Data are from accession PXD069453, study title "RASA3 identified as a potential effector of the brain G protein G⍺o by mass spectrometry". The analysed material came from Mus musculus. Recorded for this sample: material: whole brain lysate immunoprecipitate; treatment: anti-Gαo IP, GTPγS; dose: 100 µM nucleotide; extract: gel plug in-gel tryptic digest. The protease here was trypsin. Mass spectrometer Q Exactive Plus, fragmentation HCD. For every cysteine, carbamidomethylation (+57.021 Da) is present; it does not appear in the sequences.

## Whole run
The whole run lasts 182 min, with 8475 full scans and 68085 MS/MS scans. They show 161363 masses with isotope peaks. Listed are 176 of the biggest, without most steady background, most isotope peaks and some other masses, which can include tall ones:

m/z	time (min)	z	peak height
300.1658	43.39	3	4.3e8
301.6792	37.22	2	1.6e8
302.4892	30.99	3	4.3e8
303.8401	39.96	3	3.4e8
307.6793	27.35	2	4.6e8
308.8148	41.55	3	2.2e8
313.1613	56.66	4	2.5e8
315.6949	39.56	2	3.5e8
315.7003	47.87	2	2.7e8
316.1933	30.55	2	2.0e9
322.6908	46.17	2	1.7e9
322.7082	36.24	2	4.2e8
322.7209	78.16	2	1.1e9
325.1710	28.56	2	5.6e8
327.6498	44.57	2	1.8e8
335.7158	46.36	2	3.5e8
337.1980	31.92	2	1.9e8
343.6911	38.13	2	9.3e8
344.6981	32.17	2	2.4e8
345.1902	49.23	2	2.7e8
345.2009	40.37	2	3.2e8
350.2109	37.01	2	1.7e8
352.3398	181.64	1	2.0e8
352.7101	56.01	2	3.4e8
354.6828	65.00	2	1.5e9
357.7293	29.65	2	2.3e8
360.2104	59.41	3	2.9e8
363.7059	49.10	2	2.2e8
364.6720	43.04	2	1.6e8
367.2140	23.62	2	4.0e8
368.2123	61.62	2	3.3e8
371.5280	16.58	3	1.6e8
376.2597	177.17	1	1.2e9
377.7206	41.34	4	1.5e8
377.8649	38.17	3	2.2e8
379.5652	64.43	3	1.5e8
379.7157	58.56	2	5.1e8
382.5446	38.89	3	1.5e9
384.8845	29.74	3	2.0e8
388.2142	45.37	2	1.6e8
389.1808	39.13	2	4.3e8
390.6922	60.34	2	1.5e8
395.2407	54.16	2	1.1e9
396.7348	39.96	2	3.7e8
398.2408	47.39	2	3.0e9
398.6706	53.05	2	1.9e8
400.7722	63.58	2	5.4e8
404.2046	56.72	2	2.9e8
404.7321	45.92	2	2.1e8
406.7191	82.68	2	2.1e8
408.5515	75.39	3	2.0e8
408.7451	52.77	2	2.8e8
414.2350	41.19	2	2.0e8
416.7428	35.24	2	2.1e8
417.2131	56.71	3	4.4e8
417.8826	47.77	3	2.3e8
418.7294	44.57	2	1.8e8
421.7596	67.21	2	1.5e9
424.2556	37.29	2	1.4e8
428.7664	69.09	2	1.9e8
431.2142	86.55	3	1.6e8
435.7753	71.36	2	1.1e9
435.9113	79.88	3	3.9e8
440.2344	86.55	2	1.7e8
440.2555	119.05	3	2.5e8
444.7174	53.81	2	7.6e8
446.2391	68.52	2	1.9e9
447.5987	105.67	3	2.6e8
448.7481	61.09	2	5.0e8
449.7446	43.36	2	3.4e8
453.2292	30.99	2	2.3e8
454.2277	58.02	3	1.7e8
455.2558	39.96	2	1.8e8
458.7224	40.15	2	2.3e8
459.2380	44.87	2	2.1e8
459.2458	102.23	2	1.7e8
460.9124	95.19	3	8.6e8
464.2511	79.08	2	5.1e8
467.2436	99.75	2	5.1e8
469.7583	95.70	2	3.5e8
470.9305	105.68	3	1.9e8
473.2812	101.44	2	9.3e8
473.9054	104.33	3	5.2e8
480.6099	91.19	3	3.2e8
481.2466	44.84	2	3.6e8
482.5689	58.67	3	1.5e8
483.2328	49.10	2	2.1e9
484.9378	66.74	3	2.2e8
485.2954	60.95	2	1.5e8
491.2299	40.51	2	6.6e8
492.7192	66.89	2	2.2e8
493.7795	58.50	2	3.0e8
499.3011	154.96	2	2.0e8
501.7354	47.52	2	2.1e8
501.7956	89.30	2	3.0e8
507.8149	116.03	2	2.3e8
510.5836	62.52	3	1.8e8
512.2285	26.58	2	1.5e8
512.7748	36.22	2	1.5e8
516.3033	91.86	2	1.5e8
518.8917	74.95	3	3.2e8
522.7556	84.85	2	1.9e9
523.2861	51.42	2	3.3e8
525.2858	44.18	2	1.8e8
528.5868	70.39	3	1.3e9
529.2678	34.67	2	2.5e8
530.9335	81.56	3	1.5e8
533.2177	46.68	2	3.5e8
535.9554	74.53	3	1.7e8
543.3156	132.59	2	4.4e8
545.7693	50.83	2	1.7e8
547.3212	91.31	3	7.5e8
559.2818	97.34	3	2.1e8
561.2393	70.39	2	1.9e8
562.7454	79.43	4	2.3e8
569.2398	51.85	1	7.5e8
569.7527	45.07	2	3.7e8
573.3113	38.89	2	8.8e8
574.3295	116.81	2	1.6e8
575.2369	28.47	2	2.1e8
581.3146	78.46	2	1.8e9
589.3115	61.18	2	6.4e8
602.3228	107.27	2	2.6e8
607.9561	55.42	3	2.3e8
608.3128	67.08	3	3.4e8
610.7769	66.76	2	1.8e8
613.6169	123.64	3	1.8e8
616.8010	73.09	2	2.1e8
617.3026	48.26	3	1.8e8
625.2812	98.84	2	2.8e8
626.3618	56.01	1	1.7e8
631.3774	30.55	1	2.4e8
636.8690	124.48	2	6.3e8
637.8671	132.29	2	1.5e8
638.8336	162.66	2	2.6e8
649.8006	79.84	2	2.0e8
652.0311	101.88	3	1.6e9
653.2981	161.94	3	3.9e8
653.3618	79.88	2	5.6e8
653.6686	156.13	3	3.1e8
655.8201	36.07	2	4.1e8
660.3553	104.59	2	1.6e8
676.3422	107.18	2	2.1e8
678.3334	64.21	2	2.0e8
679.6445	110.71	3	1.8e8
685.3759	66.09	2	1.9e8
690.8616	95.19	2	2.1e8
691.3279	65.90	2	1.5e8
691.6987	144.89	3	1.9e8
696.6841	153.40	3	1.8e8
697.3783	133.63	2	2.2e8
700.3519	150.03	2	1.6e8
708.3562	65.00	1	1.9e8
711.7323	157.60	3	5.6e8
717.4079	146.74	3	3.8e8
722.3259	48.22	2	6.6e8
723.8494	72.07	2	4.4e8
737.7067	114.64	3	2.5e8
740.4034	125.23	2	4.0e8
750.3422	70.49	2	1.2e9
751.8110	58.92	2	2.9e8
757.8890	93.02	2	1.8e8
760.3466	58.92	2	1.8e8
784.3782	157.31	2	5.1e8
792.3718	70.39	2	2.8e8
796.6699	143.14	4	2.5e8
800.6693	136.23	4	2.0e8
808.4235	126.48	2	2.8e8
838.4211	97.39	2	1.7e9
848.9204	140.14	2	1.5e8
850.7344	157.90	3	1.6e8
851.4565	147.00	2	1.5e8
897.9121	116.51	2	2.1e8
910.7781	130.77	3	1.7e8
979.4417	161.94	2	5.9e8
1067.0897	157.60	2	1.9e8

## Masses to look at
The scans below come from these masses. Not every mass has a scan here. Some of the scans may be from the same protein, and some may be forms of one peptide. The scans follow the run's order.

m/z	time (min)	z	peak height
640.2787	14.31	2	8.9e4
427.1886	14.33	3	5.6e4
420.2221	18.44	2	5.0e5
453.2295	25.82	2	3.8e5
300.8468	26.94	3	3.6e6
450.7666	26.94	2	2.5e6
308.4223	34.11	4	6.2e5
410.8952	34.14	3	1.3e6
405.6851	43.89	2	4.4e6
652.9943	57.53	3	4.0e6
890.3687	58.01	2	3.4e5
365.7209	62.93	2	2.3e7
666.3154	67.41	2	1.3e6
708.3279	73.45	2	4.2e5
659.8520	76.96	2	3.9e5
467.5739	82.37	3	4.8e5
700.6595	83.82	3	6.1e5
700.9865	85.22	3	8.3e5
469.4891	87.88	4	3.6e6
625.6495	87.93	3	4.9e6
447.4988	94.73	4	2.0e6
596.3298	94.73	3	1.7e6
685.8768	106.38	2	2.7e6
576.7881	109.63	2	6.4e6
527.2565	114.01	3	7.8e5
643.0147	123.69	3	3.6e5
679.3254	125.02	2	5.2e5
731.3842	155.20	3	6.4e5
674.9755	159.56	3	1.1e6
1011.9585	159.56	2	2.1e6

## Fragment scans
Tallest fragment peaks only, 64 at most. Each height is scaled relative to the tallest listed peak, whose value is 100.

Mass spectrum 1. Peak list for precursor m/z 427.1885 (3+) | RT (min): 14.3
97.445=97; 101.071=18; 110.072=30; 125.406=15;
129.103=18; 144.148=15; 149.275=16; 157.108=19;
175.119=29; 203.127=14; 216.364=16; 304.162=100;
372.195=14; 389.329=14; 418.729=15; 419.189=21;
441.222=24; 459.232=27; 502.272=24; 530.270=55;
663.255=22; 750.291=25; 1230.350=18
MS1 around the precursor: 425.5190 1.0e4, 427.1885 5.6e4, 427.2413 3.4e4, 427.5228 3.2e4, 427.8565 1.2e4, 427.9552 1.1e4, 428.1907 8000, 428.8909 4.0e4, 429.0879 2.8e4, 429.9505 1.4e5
Best hit: RNTSASDEDER
Posterior probability: 99%
Other candidates: n/a
Fragment assignments:
y1	175.119
y2	304.162
y3	419.189
y5	663.255
y6	750.291
b4	459.232
b5	530.270
y1-H2O	157.108
b4-H2O	441.222
a5	502.272

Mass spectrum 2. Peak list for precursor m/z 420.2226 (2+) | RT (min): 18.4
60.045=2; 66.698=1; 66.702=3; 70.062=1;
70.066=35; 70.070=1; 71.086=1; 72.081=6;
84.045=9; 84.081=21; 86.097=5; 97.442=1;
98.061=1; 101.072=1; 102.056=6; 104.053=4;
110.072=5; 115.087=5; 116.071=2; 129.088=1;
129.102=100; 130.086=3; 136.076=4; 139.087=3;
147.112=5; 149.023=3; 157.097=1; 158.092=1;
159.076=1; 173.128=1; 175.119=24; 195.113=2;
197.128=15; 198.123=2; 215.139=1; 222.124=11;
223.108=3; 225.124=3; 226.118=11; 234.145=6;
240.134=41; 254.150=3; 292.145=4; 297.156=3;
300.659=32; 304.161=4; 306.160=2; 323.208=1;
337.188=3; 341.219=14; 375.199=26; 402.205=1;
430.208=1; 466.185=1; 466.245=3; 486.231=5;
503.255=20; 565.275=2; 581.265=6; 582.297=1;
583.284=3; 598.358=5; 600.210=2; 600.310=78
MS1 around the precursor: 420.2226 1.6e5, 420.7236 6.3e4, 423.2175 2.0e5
Best hit: [Gln->pyro-Glu]-QKPQAER
Posterior probability: 99%
Other candidates: n/a
Fragment assignments:
y1	175.119
y2	304.161
y3	375.199
y4	503.255
y5	600.310
y5^2+	300.659
b2	240.134
b3	337.188
y1-NH3	158.092
y4-NH3	486.231
y5-H2O	582.297
y5-NH3	583.284
y5-NH3^2+	292.145
b2-H2O	222.124
b2-NH3	223.108
a1	84.045
PQ-CO internal	198.123
PQ internal	226.118
PQA internal	297.156
immonium P	70.066
immonium K-NH3	84.081
immonium Q	101.072
immonium E	102.056

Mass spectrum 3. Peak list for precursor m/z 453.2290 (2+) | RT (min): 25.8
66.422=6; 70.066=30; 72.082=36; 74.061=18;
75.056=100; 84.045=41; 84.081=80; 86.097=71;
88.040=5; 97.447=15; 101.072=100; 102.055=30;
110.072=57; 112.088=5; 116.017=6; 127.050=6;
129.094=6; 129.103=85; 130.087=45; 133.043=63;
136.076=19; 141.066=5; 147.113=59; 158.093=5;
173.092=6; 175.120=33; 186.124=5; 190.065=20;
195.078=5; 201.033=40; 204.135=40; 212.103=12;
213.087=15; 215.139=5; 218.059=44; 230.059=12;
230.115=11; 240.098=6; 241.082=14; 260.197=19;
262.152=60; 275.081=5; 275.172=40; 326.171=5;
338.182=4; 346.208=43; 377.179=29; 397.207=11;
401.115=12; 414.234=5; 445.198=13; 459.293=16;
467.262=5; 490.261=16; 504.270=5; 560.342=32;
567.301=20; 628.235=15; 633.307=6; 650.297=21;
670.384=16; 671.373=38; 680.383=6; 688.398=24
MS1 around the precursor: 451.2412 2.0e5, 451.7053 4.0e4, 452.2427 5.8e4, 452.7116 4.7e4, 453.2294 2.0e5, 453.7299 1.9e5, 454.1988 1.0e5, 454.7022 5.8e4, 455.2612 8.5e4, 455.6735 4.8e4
Best hit: GCQTIAAGK
Posterior probability: 99%
Other candidates: n/a
Fragment assignments:
y1	147.113
y2	204.135
y3	275.172
y4	346.208
y5	459.293
y6	560.342
y7	688.398
b2	218.059
y1-H2O	129.103
y1-NH3	130.087
y2-H2O	186.124
y7-H2O	670.384
y7-NH3	671.373
a2	190.065
QTIA internal	414.234
immonium T	74.061
immonium Q-NH3	84.045
immonium K-NH3	84.081
immonium L/I	86.097
immonium Q	101.072
immonium C(cam)	133.043

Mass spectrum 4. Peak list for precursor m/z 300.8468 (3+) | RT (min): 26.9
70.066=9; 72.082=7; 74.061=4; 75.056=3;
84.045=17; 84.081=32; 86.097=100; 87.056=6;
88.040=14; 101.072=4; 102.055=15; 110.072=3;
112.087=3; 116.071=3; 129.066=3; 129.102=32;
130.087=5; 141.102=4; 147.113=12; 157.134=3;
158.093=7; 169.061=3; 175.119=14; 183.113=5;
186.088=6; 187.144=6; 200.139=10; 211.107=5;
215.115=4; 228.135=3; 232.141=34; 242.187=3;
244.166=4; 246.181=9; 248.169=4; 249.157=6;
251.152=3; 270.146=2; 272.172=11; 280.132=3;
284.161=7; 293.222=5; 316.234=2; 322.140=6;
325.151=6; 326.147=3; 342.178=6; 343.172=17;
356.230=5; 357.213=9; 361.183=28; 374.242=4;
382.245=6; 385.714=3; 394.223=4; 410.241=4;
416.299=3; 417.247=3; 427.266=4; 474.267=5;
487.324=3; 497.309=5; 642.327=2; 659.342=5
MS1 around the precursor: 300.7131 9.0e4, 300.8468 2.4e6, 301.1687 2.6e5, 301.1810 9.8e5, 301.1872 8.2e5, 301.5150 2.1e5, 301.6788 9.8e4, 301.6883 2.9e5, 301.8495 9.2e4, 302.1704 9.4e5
Best hit: LKGQLEGR
Posterior probability: 99%
Other candidates: n/a
Fragment assignments:
y1	175.119
y2	232.141
y3	361.183
y4	474.267
y6	659.342
y7^2+	394.223
b2	242.187
b4	427.266
y1-NH3	158.093
y2-NH3	215.115
y3-H2O	343.172
y6-NH3	642.327
y7-NH3^2+	385.714
b3-H2O^2+	141.102
b4-NH3	410.241
GQ internal	186.088
immonium E-H2O	84.045
immonium K-NH3	84.081
immonium L/I	86.097
immonium Q	101.072
immonium E	102.055
immonium R-NH3	112.087

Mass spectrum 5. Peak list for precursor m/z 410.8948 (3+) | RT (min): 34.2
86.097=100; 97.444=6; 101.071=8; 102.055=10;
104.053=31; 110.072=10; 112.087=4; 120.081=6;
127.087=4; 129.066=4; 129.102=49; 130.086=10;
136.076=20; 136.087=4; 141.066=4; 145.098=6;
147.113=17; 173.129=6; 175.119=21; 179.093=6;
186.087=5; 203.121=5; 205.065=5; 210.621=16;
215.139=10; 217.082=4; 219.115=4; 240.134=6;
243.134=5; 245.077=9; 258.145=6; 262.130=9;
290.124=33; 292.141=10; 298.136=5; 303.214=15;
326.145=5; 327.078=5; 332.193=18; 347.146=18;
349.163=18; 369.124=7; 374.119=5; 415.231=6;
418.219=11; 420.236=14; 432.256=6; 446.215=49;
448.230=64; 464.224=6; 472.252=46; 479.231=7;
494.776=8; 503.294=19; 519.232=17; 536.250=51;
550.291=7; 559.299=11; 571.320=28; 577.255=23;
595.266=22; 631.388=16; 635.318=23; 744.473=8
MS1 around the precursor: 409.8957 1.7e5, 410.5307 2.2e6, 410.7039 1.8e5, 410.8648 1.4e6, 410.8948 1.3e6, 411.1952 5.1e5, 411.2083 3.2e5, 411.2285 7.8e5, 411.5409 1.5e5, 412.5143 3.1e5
Best hit: IEDELKAEKR
Posterior probability: 99%
Other candidates: n/a
Fragment assignments:
y1	175.119
y2	303.214
y3	432.256
y4	503.294
y5	631.388
y6	744.473
y8^2+	494.776
y9^2+	559.299
b2	243.134
y3-NH3	415.231
y9-H2O^2+	550.291
a2	215.139
EDE internal	374.119
immonium L/I	86.097
immonium E	102.055
immonium R-NH3	112.087

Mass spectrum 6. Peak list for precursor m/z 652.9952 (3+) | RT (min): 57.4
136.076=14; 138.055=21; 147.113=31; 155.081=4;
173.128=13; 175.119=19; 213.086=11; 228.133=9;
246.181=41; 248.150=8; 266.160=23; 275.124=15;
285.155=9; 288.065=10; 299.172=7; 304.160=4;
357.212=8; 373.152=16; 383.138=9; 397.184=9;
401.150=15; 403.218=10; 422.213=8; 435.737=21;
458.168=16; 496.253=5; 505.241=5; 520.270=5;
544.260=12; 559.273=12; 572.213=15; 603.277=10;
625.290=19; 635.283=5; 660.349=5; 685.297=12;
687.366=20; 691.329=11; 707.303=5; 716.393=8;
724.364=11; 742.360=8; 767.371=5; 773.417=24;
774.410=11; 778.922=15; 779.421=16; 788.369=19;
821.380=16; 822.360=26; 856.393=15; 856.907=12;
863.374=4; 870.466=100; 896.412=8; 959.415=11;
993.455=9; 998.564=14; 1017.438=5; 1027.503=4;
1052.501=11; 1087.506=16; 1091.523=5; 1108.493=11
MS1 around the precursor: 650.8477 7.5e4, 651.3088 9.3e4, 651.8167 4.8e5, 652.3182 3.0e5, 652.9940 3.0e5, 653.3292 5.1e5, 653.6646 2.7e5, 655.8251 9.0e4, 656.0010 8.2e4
Best hit: unidentified

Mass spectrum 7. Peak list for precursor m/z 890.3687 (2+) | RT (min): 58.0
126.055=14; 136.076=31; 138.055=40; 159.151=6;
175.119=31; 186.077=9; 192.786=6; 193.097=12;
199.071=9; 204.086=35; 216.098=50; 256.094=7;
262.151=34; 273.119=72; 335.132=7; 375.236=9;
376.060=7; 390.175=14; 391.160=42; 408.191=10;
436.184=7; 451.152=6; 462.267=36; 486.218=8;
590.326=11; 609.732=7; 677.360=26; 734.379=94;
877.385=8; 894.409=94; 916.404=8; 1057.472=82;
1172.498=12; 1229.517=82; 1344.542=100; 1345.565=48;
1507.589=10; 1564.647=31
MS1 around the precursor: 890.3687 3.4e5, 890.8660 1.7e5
Best hit: TNGYDGDYCGSQSLSR
Posterior probability: 99%
Other candidates: n/a
Fragment assignments:
y1	175.119
y2	262.151
y3	375.236
y4	462.267
y5	590.326
y6	677.360
y7	734.379
y8	894.409
y9	1057.472
y10	1172.498
y11	1229.517
y12	1344.542
b2	216.098
b3	273.119
b4	436.184
y8-NH3	877.385
b2-NH3	199.071
b3-NH3	256.094
a4	408.191
NGY internal	335.132
immonium Y	136.076

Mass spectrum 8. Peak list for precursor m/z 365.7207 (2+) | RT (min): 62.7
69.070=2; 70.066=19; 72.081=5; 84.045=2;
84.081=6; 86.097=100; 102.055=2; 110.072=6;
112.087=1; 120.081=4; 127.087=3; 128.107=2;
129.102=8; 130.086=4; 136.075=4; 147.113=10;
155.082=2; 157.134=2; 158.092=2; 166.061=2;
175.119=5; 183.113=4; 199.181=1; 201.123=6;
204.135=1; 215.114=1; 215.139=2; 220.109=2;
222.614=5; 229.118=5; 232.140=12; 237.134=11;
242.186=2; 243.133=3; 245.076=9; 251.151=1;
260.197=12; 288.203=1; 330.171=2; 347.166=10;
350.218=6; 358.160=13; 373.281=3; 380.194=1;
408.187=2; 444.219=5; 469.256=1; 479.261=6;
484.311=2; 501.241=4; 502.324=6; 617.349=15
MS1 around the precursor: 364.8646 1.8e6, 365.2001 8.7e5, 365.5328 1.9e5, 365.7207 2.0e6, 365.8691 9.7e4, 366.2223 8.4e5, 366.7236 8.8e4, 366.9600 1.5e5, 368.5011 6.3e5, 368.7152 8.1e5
Best hit: no confident match

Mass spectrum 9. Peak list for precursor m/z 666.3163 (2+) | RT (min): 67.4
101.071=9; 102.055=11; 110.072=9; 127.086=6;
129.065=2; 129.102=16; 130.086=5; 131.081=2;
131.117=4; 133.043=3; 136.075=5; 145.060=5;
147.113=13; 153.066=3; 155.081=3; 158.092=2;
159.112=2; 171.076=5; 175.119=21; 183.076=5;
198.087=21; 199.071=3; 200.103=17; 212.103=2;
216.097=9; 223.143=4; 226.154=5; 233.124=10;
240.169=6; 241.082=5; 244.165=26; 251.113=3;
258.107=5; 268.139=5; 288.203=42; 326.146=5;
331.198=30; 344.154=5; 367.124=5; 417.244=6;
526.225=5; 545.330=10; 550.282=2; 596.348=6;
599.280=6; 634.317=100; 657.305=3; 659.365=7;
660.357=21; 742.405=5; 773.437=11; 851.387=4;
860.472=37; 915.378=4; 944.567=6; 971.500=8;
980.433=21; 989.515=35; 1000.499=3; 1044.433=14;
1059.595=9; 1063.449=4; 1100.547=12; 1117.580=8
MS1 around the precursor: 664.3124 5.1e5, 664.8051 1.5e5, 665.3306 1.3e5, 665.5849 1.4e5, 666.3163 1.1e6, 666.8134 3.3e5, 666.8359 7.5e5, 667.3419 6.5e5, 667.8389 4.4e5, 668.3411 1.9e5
Best hit: [Gln->pyro-Glu]-QREEM[Oxidation]LEEIR
Posterior probability: 99%
Other candidates: n/a
Fragment assignments:
y1	175.119
y2	288.203
y3	417.244
y5	659.365
b2	268.139
b4	526.225
b7	915.378
b8	1044.433
y1-NH3	158.092
y6-CH4SO	742.405
y8-CH4SO	1000.499
b2-NH3	251.113
b7-CH4SO	851.387
b8-CH4SO	980.433
p-CH4SO^2+	634.317
p-H2O^2+	657.305
immonium Q	101.071
immonium E	102.055
Likely interfering peptide: GSAQESLDTISPK, charge 2, m/z 666.83; its peaks: b2 145.060, y1 147.113, b3 216.097, y2 244.165, y3 331.198, b4 344.154, y5 545.330, y6 660.357, y7 773.437, y8 860.472, y9 989.515

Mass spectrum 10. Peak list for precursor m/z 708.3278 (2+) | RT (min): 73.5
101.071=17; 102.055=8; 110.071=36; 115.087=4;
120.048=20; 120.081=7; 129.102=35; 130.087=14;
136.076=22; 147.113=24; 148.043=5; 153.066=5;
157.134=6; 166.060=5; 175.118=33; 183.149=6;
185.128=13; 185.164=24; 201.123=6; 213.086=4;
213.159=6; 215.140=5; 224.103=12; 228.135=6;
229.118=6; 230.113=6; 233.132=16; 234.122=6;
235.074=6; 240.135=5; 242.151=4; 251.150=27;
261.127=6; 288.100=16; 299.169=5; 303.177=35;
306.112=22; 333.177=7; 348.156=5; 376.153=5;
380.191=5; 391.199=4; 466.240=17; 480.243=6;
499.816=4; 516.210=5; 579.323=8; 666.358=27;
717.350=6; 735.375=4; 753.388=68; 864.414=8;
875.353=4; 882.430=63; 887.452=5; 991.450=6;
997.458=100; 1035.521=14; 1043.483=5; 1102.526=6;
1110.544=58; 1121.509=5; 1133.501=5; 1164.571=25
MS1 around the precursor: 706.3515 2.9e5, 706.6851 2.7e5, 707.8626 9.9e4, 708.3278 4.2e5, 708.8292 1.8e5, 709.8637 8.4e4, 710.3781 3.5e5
Best hit: ASM[Oxidation]LDESSLYGAR
Posterior probability: 99%
Other candidates: n/a
Fragment assignments:
y1	175.118
y3	303.177
y4	466.240
y5	579.323
y6	666.358
y7	753.388
y8	882.430
y9	997.458
y10	1110.544
b3	306.112
y7-H2O	735.375
y8-H2O	864.414
b3-H2O	288.100
b5-H2O	516.210
SL internal	201.123
LD internal	229.118
M[Oxidation]L-CO internal	233.132
SM[Oxidation] internal	235.074
M[Oxidation]L internal	261.127
SM[Oxidation]L internal	348.156
M[Oxidation]LD internal	376.153
immonium E	102.055
immonium Y	136.076

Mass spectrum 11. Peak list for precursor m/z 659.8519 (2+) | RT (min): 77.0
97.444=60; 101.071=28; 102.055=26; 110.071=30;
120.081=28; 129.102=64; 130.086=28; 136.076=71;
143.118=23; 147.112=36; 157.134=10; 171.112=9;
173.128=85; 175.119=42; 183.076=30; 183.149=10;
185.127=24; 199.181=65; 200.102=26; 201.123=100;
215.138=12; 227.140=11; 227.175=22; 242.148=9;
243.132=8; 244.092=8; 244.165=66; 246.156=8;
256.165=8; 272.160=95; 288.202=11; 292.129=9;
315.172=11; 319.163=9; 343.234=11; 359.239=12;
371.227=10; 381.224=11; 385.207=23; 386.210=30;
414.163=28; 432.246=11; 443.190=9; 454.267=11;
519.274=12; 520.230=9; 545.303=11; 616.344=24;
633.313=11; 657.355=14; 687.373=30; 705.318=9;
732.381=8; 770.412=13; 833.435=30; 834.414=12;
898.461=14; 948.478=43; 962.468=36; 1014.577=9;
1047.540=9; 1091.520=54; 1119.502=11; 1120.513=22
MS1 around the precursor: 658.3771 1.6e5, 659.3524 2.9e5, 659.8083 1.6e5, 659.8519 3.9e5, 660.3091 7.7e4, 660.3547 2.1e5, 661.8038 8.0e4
Best hit: SLAVYQADQVPK
Posterior probability: 99%
Other candidates: n/a
Fragment assignments:
y1	147.112
y2	244.165
y3	343.234
y6	657.355
y8	948.478
y9	1047.540
b2	201.123
b3	272.160
b4	371.227
y1-H2O	129.102
y1-NH3	130.086
y2-NH3	227.140
y4-NH3	454.267
a2	173.128
QADQ internal	443.190
immonium Q	101.071
immonium Y	136.076

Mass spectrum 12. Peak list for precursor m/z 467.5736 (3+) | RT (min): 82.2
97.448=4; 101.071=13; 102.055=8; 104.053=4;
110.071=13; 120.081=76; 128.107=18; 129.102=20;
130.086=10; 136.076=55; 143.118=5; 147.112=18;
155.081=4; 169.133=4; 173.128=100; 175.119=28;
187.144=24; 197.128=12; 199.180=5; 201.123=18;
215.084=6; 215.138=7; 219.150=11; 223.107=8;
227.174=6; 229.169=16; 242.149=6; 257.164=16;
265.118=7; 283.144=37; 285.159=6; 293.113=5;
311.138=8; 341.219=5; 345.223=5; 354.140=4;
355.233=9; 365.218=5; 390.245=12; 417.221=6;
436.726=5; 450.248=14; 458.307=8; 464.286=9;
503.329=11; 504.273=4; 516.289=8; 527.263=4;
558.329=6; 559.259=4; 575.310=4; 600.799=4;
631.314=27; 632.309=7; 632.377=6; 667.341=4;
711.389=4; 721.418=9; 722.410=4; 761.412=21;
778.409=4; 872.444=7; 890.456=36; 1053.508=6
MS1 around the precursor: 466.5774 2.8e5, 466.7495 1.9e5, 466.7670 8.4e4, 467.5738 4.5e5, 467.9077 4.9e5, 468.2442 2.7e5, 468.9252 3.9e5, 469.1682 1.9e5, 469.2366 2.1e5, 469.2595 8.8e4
Best hit: SIFYEEEISKR
Posterior probability: 99%
Other candidates: n/a
Fragment assignments:
y1	175.119
y3	390.245
y4	503.329
y5	632.377
y6	761.412
y7	890.456
y8	1053.508
y8^2+	527.263
y9^2+	600.799
b2	201.123
y7-H2O	872.444
y7-H2O^2+	436.726
a2	173.128
YE-CO internal	265.118
FY-CO internal	283.144
YE internal	293.113
FY internal	311.138
immonium E	102.055
immonium F	120.081
immonium Y	136.076

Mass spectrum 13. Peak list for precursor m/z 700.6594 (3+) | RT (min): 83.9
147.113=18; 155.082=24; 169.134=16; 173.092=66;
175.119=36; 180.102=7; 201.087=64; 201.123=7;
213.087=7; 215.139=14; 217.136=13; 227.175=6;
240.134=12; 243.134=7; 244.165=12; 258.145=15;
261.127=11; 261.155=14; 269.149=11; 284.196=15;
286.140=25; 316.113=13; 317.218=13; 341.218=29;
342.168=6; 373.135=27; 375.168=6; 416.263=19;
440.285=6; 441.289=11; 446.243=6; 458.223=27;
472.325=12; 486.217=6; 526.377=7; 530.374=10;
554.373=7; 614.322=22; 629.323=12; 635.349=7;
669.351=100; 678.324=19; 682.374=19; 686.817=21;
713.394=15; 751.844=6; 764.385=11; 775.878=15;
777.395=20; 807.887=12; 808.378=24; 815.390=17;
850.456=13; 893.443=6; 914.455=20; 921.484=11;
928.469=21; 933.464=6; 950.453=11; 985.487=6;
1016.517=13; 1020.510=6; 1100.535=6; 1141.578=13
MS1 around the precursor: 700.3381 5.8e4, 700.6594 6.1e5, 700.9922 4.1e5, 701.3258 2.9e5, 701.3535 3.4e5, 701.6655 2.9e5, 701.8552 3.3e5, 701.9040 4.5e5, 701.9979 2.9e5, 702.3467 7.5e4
Best hit: AEDGILENGTDAHVM[Oxidation]DLQR
Posterior probability: 99%
Other candidates: n/a
Fragment assignments:
y1	175.119
y3	416.263
y5	678.324
y6	777.395
y7	914.455
y8	985.487
y9	1100.535
y12^2+	686.817
y14^2+	807.887
y17^2+	950.453
b2	201.087
b3	316.113
b4	373.135
b5	486.217
y5-CH4SO	614.322
y6-CH4SO	713.394
y7-CH4SO	850.456
y14-CH4SO^2+	775.878
a2	173.092
a5	458.223
GIL internal	284.196
DGI internal	286.140
Likely interfering peptide: IM[Oxidation]NVIGEPIDER, charge 2, m/z 701.36; its peaks: b2 261.127, b3 375.168, y5 629.323, y7 815.390, y8 928.469, y10 1141.578

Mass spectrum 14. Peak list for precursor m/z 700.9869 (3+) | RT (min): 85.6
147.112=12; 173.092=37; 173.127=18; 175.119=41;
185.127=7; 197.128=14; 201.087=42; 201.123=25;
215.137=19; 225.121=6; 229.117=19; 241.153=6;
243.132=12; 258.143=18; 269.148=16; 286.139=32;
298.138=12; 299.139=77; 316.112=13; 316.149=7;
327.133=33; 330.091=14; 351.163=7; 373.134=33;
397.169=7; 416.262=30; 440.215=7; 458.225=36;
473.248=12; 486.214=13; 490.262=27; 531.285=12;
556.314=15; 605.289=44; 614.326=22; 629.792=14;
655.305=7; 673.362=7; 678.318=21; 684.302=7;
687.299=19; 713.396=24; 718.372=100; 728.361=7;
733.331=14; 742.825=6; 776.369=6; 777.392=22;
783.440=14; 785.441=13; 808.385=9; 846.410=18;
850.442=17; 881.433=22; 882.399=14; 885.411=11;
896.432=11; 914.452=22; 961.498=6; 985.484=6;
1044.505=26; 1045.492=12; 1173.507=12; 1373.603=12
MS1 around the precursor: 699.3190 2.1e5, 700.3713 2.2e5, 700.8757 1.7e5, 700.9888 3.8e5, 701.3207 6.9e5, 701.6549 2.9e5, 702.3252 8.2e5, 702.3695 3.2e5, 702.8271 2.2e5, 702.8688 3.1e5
Relative to scan 13, this peptide measures about 0.98 Da heavier. Recurring here: scan 13's b4, b5, y1, y3, y5, y6, y7 and y8. Shifted by that mass, divided by the ion's charge: scan 13's y12^2+ to 687.299, y14^2+ to 808.385.
Best hit: AEDGILEN[Deamidated]GTDAHVM[Oxidation]DLQR
Posterior probability: 98%
Other candidates: n/a
Fragment assignments:
y1	175.119
y3	416.262
y4	531.285
y5	678.318
y6	777.392
y7	914.452
y8	985.484
y11^2+	629.792
y12	1373.603
y12^2+	687.299
y14^2+	808.385
b2	201.087
b3	316.112
b4	373.134
b5	486.214
y5-CH4SO	614.326
y6-CH4SO	713.396
y7-H2O	896.432
y12-CH4SO^2+	655.305
y13-H2O^2+	742.825
y14-CH4SO^2+	776.369
b9-H2O	882.399
a2	173.092
a5	458.225
DGI internal	286.139

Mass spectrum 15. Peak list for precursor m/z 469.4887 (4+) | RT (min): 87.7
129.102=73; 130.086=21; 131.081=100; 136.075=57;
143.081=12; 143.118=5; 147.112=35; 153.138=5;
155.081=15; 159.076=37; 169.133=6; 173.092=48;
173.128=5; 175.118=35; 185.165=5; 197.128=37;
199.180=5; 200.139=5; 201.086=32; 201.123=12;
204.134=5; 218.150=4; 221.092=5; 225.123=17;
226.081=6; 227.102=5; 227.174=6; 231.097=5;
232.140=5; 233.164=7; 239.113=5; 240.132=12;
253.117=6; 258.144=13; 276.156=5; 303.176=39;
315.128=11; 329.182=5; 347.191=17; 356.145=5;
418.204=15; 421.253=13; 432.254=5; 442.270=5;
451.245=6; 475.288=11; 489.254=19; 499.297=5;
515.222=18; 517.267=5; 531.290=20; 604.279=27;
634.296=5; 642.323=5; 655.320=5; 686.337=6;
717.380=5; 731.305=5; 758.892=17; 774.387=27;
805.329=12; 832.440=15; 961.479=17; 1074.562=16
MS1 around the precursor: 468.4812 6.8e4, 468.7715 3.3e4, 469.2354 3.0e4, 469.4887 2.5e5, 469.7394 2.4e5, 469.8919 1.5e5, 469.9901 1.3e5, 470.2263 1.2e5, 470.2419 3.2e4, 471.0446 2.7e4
Best hit: SAAENAEKIEDELKAEK
Posterior probability: 99%
Other candidates: n/a
Fragment assignments:
y1	147.112
y2	276.156
y3	347.191
y4	475.288
y7	832.440
y8	961.479
y9	1074.562
y13^2+	758.892
b2	159.076
y1-H2O	129.102
y1-NH3	130.086
y2-H2O	258.144
y3-H2O	329.182
a2	131.081
AEN internal	315.128

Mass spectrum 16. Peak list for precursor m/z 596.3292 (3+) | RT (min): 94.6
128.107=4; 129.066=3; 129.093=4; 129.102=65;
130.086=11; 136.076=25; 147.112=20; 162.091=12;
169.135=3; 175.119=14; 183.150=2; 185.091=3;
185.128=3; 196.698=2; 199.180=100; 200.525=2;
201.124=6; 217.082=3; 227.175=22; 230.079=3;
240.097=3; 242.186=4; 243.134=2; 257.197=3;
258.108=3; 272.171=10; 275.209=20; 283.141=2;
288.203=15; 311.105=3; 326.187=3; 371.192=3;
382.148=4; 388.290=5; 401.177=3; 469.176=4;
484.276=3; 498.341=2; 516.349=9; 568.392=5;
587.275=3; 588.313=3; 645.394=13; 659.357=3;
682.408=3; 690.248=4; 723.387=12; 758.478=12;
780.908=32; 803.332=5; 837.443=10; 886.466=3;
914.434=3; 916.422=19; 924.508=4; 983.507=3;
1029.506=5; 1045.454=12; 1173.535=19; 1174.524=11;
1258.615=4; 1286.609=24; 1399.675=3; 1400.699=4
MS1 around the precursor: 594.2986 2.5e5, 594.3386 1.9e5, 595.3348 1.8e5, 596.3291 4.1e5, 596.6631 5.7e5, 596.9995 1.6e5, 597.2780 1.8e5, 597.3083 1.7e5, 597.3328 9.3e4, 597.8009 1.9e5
Best hit: LIDERECLLEQIKK
Posterior probability: 99%
Other candidates: n/a
Fragment assignments:
y1	147.112
y2	275.209
y3	388.290
y4	516.349
y5	645.394
y6	758.478
y11^2+	723.387
y12^2+	780.908
y13^2+	837.443
b2	227.175
b7	916.422
b8	1029.506
b11	1399.675
y1-H2O	129.102
y1-NH3	130.086
y2-H2O	257.197
y4-H2O	498.341
a2	199.180
EQ-H2O internal	240.097
IK internal	242.186
LE internal	243.134
EQ internal	258.108
LEQ internal	371.192
DER internal	401.177
LLEQ internal	484.276

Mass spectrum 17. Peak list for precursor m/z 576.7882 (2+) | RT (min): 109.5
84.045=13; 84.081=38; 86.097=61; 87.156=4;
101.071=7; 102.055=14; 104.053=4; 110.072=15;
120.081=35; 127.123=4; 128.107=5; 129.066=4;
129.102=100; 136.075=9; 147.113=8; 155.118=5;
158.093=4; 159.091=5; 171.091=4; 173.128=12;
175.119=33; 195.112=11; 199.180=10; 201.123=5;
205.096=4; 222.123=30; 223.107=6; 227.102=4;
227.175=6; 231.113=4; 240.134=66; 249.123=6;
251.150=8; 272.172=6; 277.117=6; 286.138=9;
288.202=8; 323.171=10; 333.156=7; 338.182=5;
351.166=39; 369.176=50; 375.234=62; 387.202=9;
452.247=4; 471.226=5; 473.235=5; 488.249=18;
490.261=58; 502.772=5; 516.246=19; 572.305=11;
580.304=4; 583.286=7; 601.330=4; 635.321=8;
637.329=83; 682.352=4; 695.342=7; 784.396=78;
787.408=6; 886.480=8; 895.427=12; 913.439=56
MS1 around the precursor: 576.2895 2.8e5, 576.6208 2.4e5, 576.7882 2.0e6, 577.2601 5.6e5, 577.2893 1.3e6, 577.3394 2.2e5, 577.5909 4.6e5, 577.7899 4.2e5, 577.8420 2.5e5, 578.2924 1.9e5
Best hit: [Gln->pyro-Glu]-QKEFFDSIR
Posterior probability: 99%
Other candidates: n/a
Fragment assignments:
y1	175.119
y2	288.202
y3	375.234
y4	490.261
y5	637.329
y6	784.396
y7	913.439
b2	240.134
b3	369.176
b4	516.246
y1-NH3	158.093
y4-NH3	473.235
y7-H2O	895.427
b2-H2O	222.123
b2-NH3	223.107
b3-H2O	351.166
a1	84.045
a4	488.249
SI-CO internal	173.128
SI internal	201.123
EF-CO internal	249.123
EF internal	277.117
immonium K-NH3	84.081
immonium L/I	86.097
immonium Q	101.071
immonium E	102.055
immonium F	120.081

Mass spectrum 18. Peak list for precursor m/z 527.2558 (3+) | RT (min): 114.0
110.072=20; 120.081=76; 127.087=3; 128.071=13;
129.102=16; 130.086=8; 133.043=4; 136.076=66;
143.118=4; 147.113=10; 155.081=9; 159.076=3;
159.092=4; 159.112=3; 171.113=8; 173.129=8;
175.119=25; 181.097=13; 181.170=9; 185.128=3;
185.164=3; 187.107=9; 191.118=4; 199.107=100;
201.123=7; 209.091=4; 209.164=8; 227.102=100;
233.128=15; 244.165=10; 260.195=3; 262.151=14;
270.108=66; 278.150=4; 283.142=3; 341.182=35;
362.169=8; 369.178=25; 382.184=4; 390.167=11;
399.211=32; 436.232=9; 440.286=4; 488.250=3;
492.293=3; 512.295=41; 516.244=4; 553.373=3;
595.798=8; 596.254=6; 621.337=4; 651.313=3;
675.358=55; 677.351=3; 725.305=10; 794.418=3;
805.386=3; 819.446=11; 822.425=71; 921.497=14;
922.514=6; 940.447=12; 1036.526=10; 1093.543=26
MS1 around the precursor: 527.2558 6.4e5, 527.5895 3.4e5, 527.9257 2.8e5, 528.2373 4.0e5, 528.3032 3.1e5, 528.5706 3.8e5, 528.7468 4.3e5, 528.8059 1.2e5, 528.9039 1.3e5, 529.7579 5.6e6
Best hit: unidentified

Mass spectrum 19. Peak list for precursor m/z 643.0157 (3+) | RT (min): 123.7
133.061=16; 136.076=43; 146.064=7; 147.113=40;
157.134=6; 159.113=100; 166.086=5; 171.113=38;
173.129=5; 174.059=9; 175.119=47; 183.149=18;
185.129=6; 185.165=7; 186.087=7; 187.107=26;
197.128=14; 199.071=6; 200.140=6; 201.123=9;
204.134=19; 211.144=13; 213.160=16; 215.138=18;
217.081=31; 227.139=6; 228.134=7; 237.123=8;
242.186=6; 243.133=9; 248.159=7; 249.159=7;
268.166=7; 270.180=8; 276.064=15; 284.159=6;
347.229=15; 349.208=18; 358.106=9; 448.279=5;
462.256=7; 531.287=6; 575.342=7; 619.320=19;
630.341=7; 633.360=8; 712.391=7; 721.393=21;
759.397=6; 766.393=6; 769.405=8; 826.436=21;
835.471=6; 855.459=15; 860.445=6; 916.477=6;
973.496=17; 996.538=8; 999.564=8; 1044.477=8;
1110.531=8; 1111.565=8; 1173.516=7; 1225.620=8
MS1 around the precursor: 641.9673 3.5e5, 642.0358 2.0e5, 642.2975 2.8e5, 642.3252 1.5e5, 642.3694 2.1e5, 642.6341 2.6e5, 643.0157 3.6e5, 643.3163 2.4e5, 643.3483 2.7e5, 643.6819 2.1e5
Best hit: [Acetyl]-KVITAFNDGLNHLDSLK
Posterior probability: 90%
Other candidates: n/a
Fragment assignments:
y1	147.113
y3	347.229
y4	462.256
y5	575.342
y6	712.391
y7	826.436
y9	996.538
y10	1111.565
y11	1225.620
b1	171.113
b2	270.180
a2	242.186

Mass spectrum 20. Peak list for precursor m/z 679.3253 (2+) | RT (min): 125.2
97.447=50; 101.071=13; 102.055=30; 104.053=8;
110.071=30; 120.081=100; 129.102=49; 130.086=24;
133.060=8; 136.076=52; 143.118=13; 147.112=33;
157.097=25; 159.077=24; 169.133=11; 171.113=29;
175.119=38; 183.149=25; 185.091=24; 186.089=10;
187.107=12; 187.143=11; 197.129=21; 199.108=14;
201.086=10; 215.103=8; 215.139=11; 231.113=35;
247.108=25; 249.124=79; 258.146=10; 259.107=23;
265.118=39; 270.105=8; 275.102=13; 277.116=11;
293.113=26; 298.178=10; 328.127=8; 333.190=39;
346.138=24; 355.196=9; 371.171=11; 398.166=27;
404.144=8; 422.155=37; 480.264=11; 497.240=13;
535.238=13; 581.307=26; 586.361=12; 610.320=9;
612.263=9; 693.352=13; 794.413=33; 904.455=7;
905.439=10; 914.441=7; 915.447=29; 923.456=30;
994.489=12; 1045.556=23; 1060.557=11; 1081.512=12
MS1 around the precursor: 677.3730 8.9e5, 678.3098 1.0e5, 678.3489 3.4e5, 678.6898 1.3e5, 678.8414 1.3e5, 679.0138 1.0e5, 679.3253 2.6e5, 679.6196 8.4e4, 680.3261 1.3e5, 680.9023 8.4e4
Best hit: EFSAENVTFWK
Posterior probability: 99%
Other candidates: n/a
Fragment assignments:
y1	147.112
y2	333.190
y3	480.264
y4	581.307
y6	794.413
y7	923.456
y8	994.489
y9	1081.512
b2	277.116
y1-H2O	129.102
y1-NH3	130.086
y7-H2O	905.439
b2-H2O	259.107
b3-H2O	346.138
a1	102.055
a2	249.124
immonium F	120.081

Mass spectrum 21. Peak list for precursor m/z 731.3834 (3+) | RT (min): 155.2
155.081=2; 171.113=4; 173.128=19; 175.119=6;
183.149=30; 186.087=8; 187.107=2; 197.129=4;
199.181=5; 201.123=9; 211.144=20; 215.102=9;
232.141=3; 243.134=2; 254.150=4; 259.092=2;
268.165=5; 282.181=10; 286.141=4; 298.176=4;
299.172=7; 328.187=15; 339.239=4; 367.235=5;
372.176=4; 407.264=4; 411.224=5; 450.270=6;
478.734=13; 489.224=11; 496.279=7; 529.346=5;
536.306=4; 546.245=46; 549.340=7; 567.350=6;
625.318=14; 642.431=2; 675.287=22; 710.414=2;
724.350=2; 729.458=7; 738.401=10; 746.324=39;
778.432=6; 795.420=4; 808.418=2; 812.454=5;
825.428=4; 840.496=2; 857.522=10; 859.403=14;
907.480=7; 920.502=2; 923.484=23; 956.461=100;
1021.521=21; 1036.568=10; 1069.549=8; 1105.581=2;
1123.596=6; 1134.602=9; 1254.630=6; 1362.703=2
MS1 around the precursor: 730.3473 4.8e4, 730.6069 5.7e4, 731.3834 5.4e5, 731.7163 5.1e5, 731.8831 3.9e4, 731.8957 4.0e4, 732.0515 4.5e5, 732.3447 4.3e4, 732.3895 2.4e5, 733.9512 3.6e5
Best hit: SLPLGVEELGQLPLAEGPCGR
Posterior probability: 99%
Other candidates: n/a
Fragment assignments:
y1	175.119
y2	232.141
y4	489.224
y5	546.245
y6	675.287
y7	746.324
y8	859.403
y9	956.461
y9^2+	478.734
y10	1069.549
y12	1254.630
b2	201.123
b3	298.176
b6	567.350
b8	825.428
b11	1123.596
b5-H2O	450.270
b6-H2O	549.340
b9-H2O	920.502
b11-H2O	1105.581
a2	173.128
GP internal	155.081
LG internal	171.113
LP-CO internal	183.149
GQ internal	186.087
LP internal	211.144
EL internal	243.134
EE internal	259.092
PLG internal	268.165
PLA internal	282.181
GVE internal	286.141
LGQ internal	299.172
PLGV internal	367.235
EEL internal	372.176
PLAE internal	411.224
PLGVE internal	496.279
PLGVEE internal	625.318

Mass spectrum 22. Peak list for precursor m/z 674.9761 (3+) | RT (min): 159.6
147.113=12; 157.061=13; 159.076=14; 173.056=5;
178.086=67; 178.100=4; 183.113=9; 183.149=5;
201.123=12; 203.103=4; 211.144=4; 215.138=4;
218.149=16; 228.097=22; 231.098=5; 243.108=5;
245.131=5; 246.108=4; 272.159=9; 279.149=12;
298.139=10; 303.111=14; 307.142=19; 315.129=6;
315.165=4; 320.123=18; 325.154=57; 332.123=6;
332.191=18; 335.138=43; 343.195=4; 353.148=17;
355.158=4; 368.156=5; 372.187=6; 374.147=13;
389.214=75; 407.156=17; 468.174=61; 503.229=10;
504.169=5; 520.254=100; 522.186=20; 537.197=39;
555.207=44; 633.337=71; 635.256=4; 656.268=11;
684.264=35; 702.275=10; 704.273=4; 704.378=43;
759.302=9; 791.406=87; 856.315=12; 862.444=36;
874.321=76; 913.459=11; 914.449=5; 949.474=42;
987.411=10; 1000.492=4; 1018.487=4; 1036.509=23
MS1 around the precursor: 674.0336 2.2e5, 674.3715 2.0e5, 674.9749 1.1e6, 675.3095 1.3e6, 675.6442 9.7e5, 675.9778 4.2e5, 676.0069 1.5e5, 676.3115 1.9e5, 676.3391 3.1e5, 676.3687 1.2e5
Best hit: [Acetyl]-YFDSFGDLSSASAIMGNAK
Posterior probability: 90%
Other candidates: n/a
Fragment assignments:
y1	147.113
y2	218.149
y3	332.191
y4	389.214
y5	520.254
y6	633.337
y7	704.378
y8	791.406
y9	862.444
y10	949.474
y11	1036.509
b2	353.148
b3	468.174
b4	555.207
b5	702.275
b6	759.302
b7	874.321
b8	987.411
y2-NH3	201.123
y3-NH3	315.165
y4-NH3	372.187
y5-NH3	503.229
y11-H2O	1018.487
b2-H2O	335.138
b4-H2O	537.197
b5-H2O	684.264
b7-H2O	856.315
a1	178.086
a2	325.154
SA internal	159.076
GD internal	173.056
SSA-H2O internal	228.097
GNA internal	243.108
IM internal	245.131
SSA internal	246.108
SAI internal	272.159
MGN internal	303.111
FGD internal	320.123
ASAI internal	343.195
MGNA internal	374.147
DSFG internal	407.156

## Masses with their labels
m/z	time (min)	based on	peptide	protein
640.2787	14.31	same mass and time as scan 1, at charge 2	RNTSASDEDER	Lrrfip1 (or a close relative)
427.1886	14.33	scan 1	RNTSASDEDER	Lrrfip1 (or a close relative)
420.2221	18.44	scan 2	[Gln->pyro-Glu]-QKPQAER	Eef1g
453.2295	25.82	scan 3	GCQTIAAGK	Cdc42bpa
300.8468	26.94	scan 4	LKGQLEGR	Lrrfip1 (or a close relative)
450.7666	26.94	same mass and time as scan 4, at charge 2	LKGQLEGR	Lrrfip1 (or a close relative)
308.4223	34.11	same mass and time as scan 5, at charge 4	IEDELKAEKR	Lrrfip1 (or a close relative)
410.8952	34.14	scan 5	IEDELKAEKR	Lrrfip1 (or a close relative)
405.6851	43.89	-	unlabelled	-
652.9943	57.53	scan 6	unlabelled	-
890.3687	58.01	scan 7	TNGYDGDYCGSQSLSR	Lrrfip1 (or a close relative)
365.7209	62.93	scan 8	unlabelled	-
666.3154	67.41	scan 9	[Gln->pyro-Glu]-QREEM[Oxidation]LEEIR	Lrrfip1 (or a close relative)
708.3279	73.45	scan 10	ASM[Oxidation]LDESSLYGAR	Lrrfip1 (or a close relative)
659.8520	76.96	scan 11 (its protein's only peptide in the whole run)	SLAVYQADQVPK	Epg5 (rests on one peptide)
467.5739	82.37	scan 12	SIFYEEEISKR	Cdc42bpa
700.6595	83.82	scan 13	AEDGILENGTDAHVM[Oxidation]DLQR	Lrrfip1 (or a close relative)
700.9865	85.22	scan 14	AEDGILEN[Deamidated]GTDAHVM[Oxidation]DLQR	Lrrfip1 (or a close relative)
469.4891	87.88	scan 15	SAAENAEKIEDELKAEK	Lrrfip1 (or a close relative)
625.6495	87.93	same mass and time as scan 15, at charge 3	SAAENAEKIEDELKAEK	Lrrfip1 (or a close relative)
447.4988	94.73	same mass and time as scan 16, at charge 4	LIDERECLLEQIKK	Lrrfip1 (or a close relative)
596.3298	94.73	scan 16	LIDERECLLEQIKK	Lrrfip1 (or a close relative)
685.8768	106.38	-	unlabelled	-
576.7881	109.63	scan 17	[Gln->pyro-Glu]-QKEFFDSIR	Lrrfip1 (or a close relative)
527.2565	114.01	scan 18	unlabelled	-
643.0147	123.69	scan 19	[Acetyl]-KVITAFNDGLNHLDSLK	Hbb-b1 (or a close relative)
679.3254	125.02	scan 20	EFSAENVTFWK	Rgs14
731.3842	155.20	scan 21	SLPLGVEELGQLPLAEGPCGR	Rgs14
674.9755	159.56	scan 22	[Acetyl]-YFDSFGDLSSASAIMGNAK	Hbb-b1 (or a close relative)
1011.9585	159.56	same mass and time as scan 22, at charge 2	[Acetyl]-YFDSFGDLSSASAIMGNAK	Hbb-b1 (or a close relative)

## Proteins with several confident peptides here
- Scans 1, 4, 5, 7, 9, 10, 13, 14, 15, 16 and 17: 10 peptides of Isoform 2 of Leucine-rich repeat flightless-interacting protein 1 (Lrrfip1, Q3UZ39-2). These scans cover residues 85-95, 106-121, 152-164, 359-368, 401-409, 481-502, 513-531 and 570-587 of its 628 residues. Each could also come from a close relative.
- Scans 3 and 12: 2 peptides of Serine/threonine-protein kinase MRCK alpha (Cdc42bpa, Q3UU96). These scans cover residues 697-707 and 1300-1308 of its 1719 residues.
- Scans 19 and 22: 2 peptides of Hemoglobin subunit beta-1 (Hbb-b1, P02088). These scans cover residues 42-60 and 67-83 of its 147 residues.
- Scans 20 and 21: 2 peptides of Regulator of G-protein signaling 14 (Rgs14, P97492). These scans cover residues 88-98 and 218-238 of its 547 residues.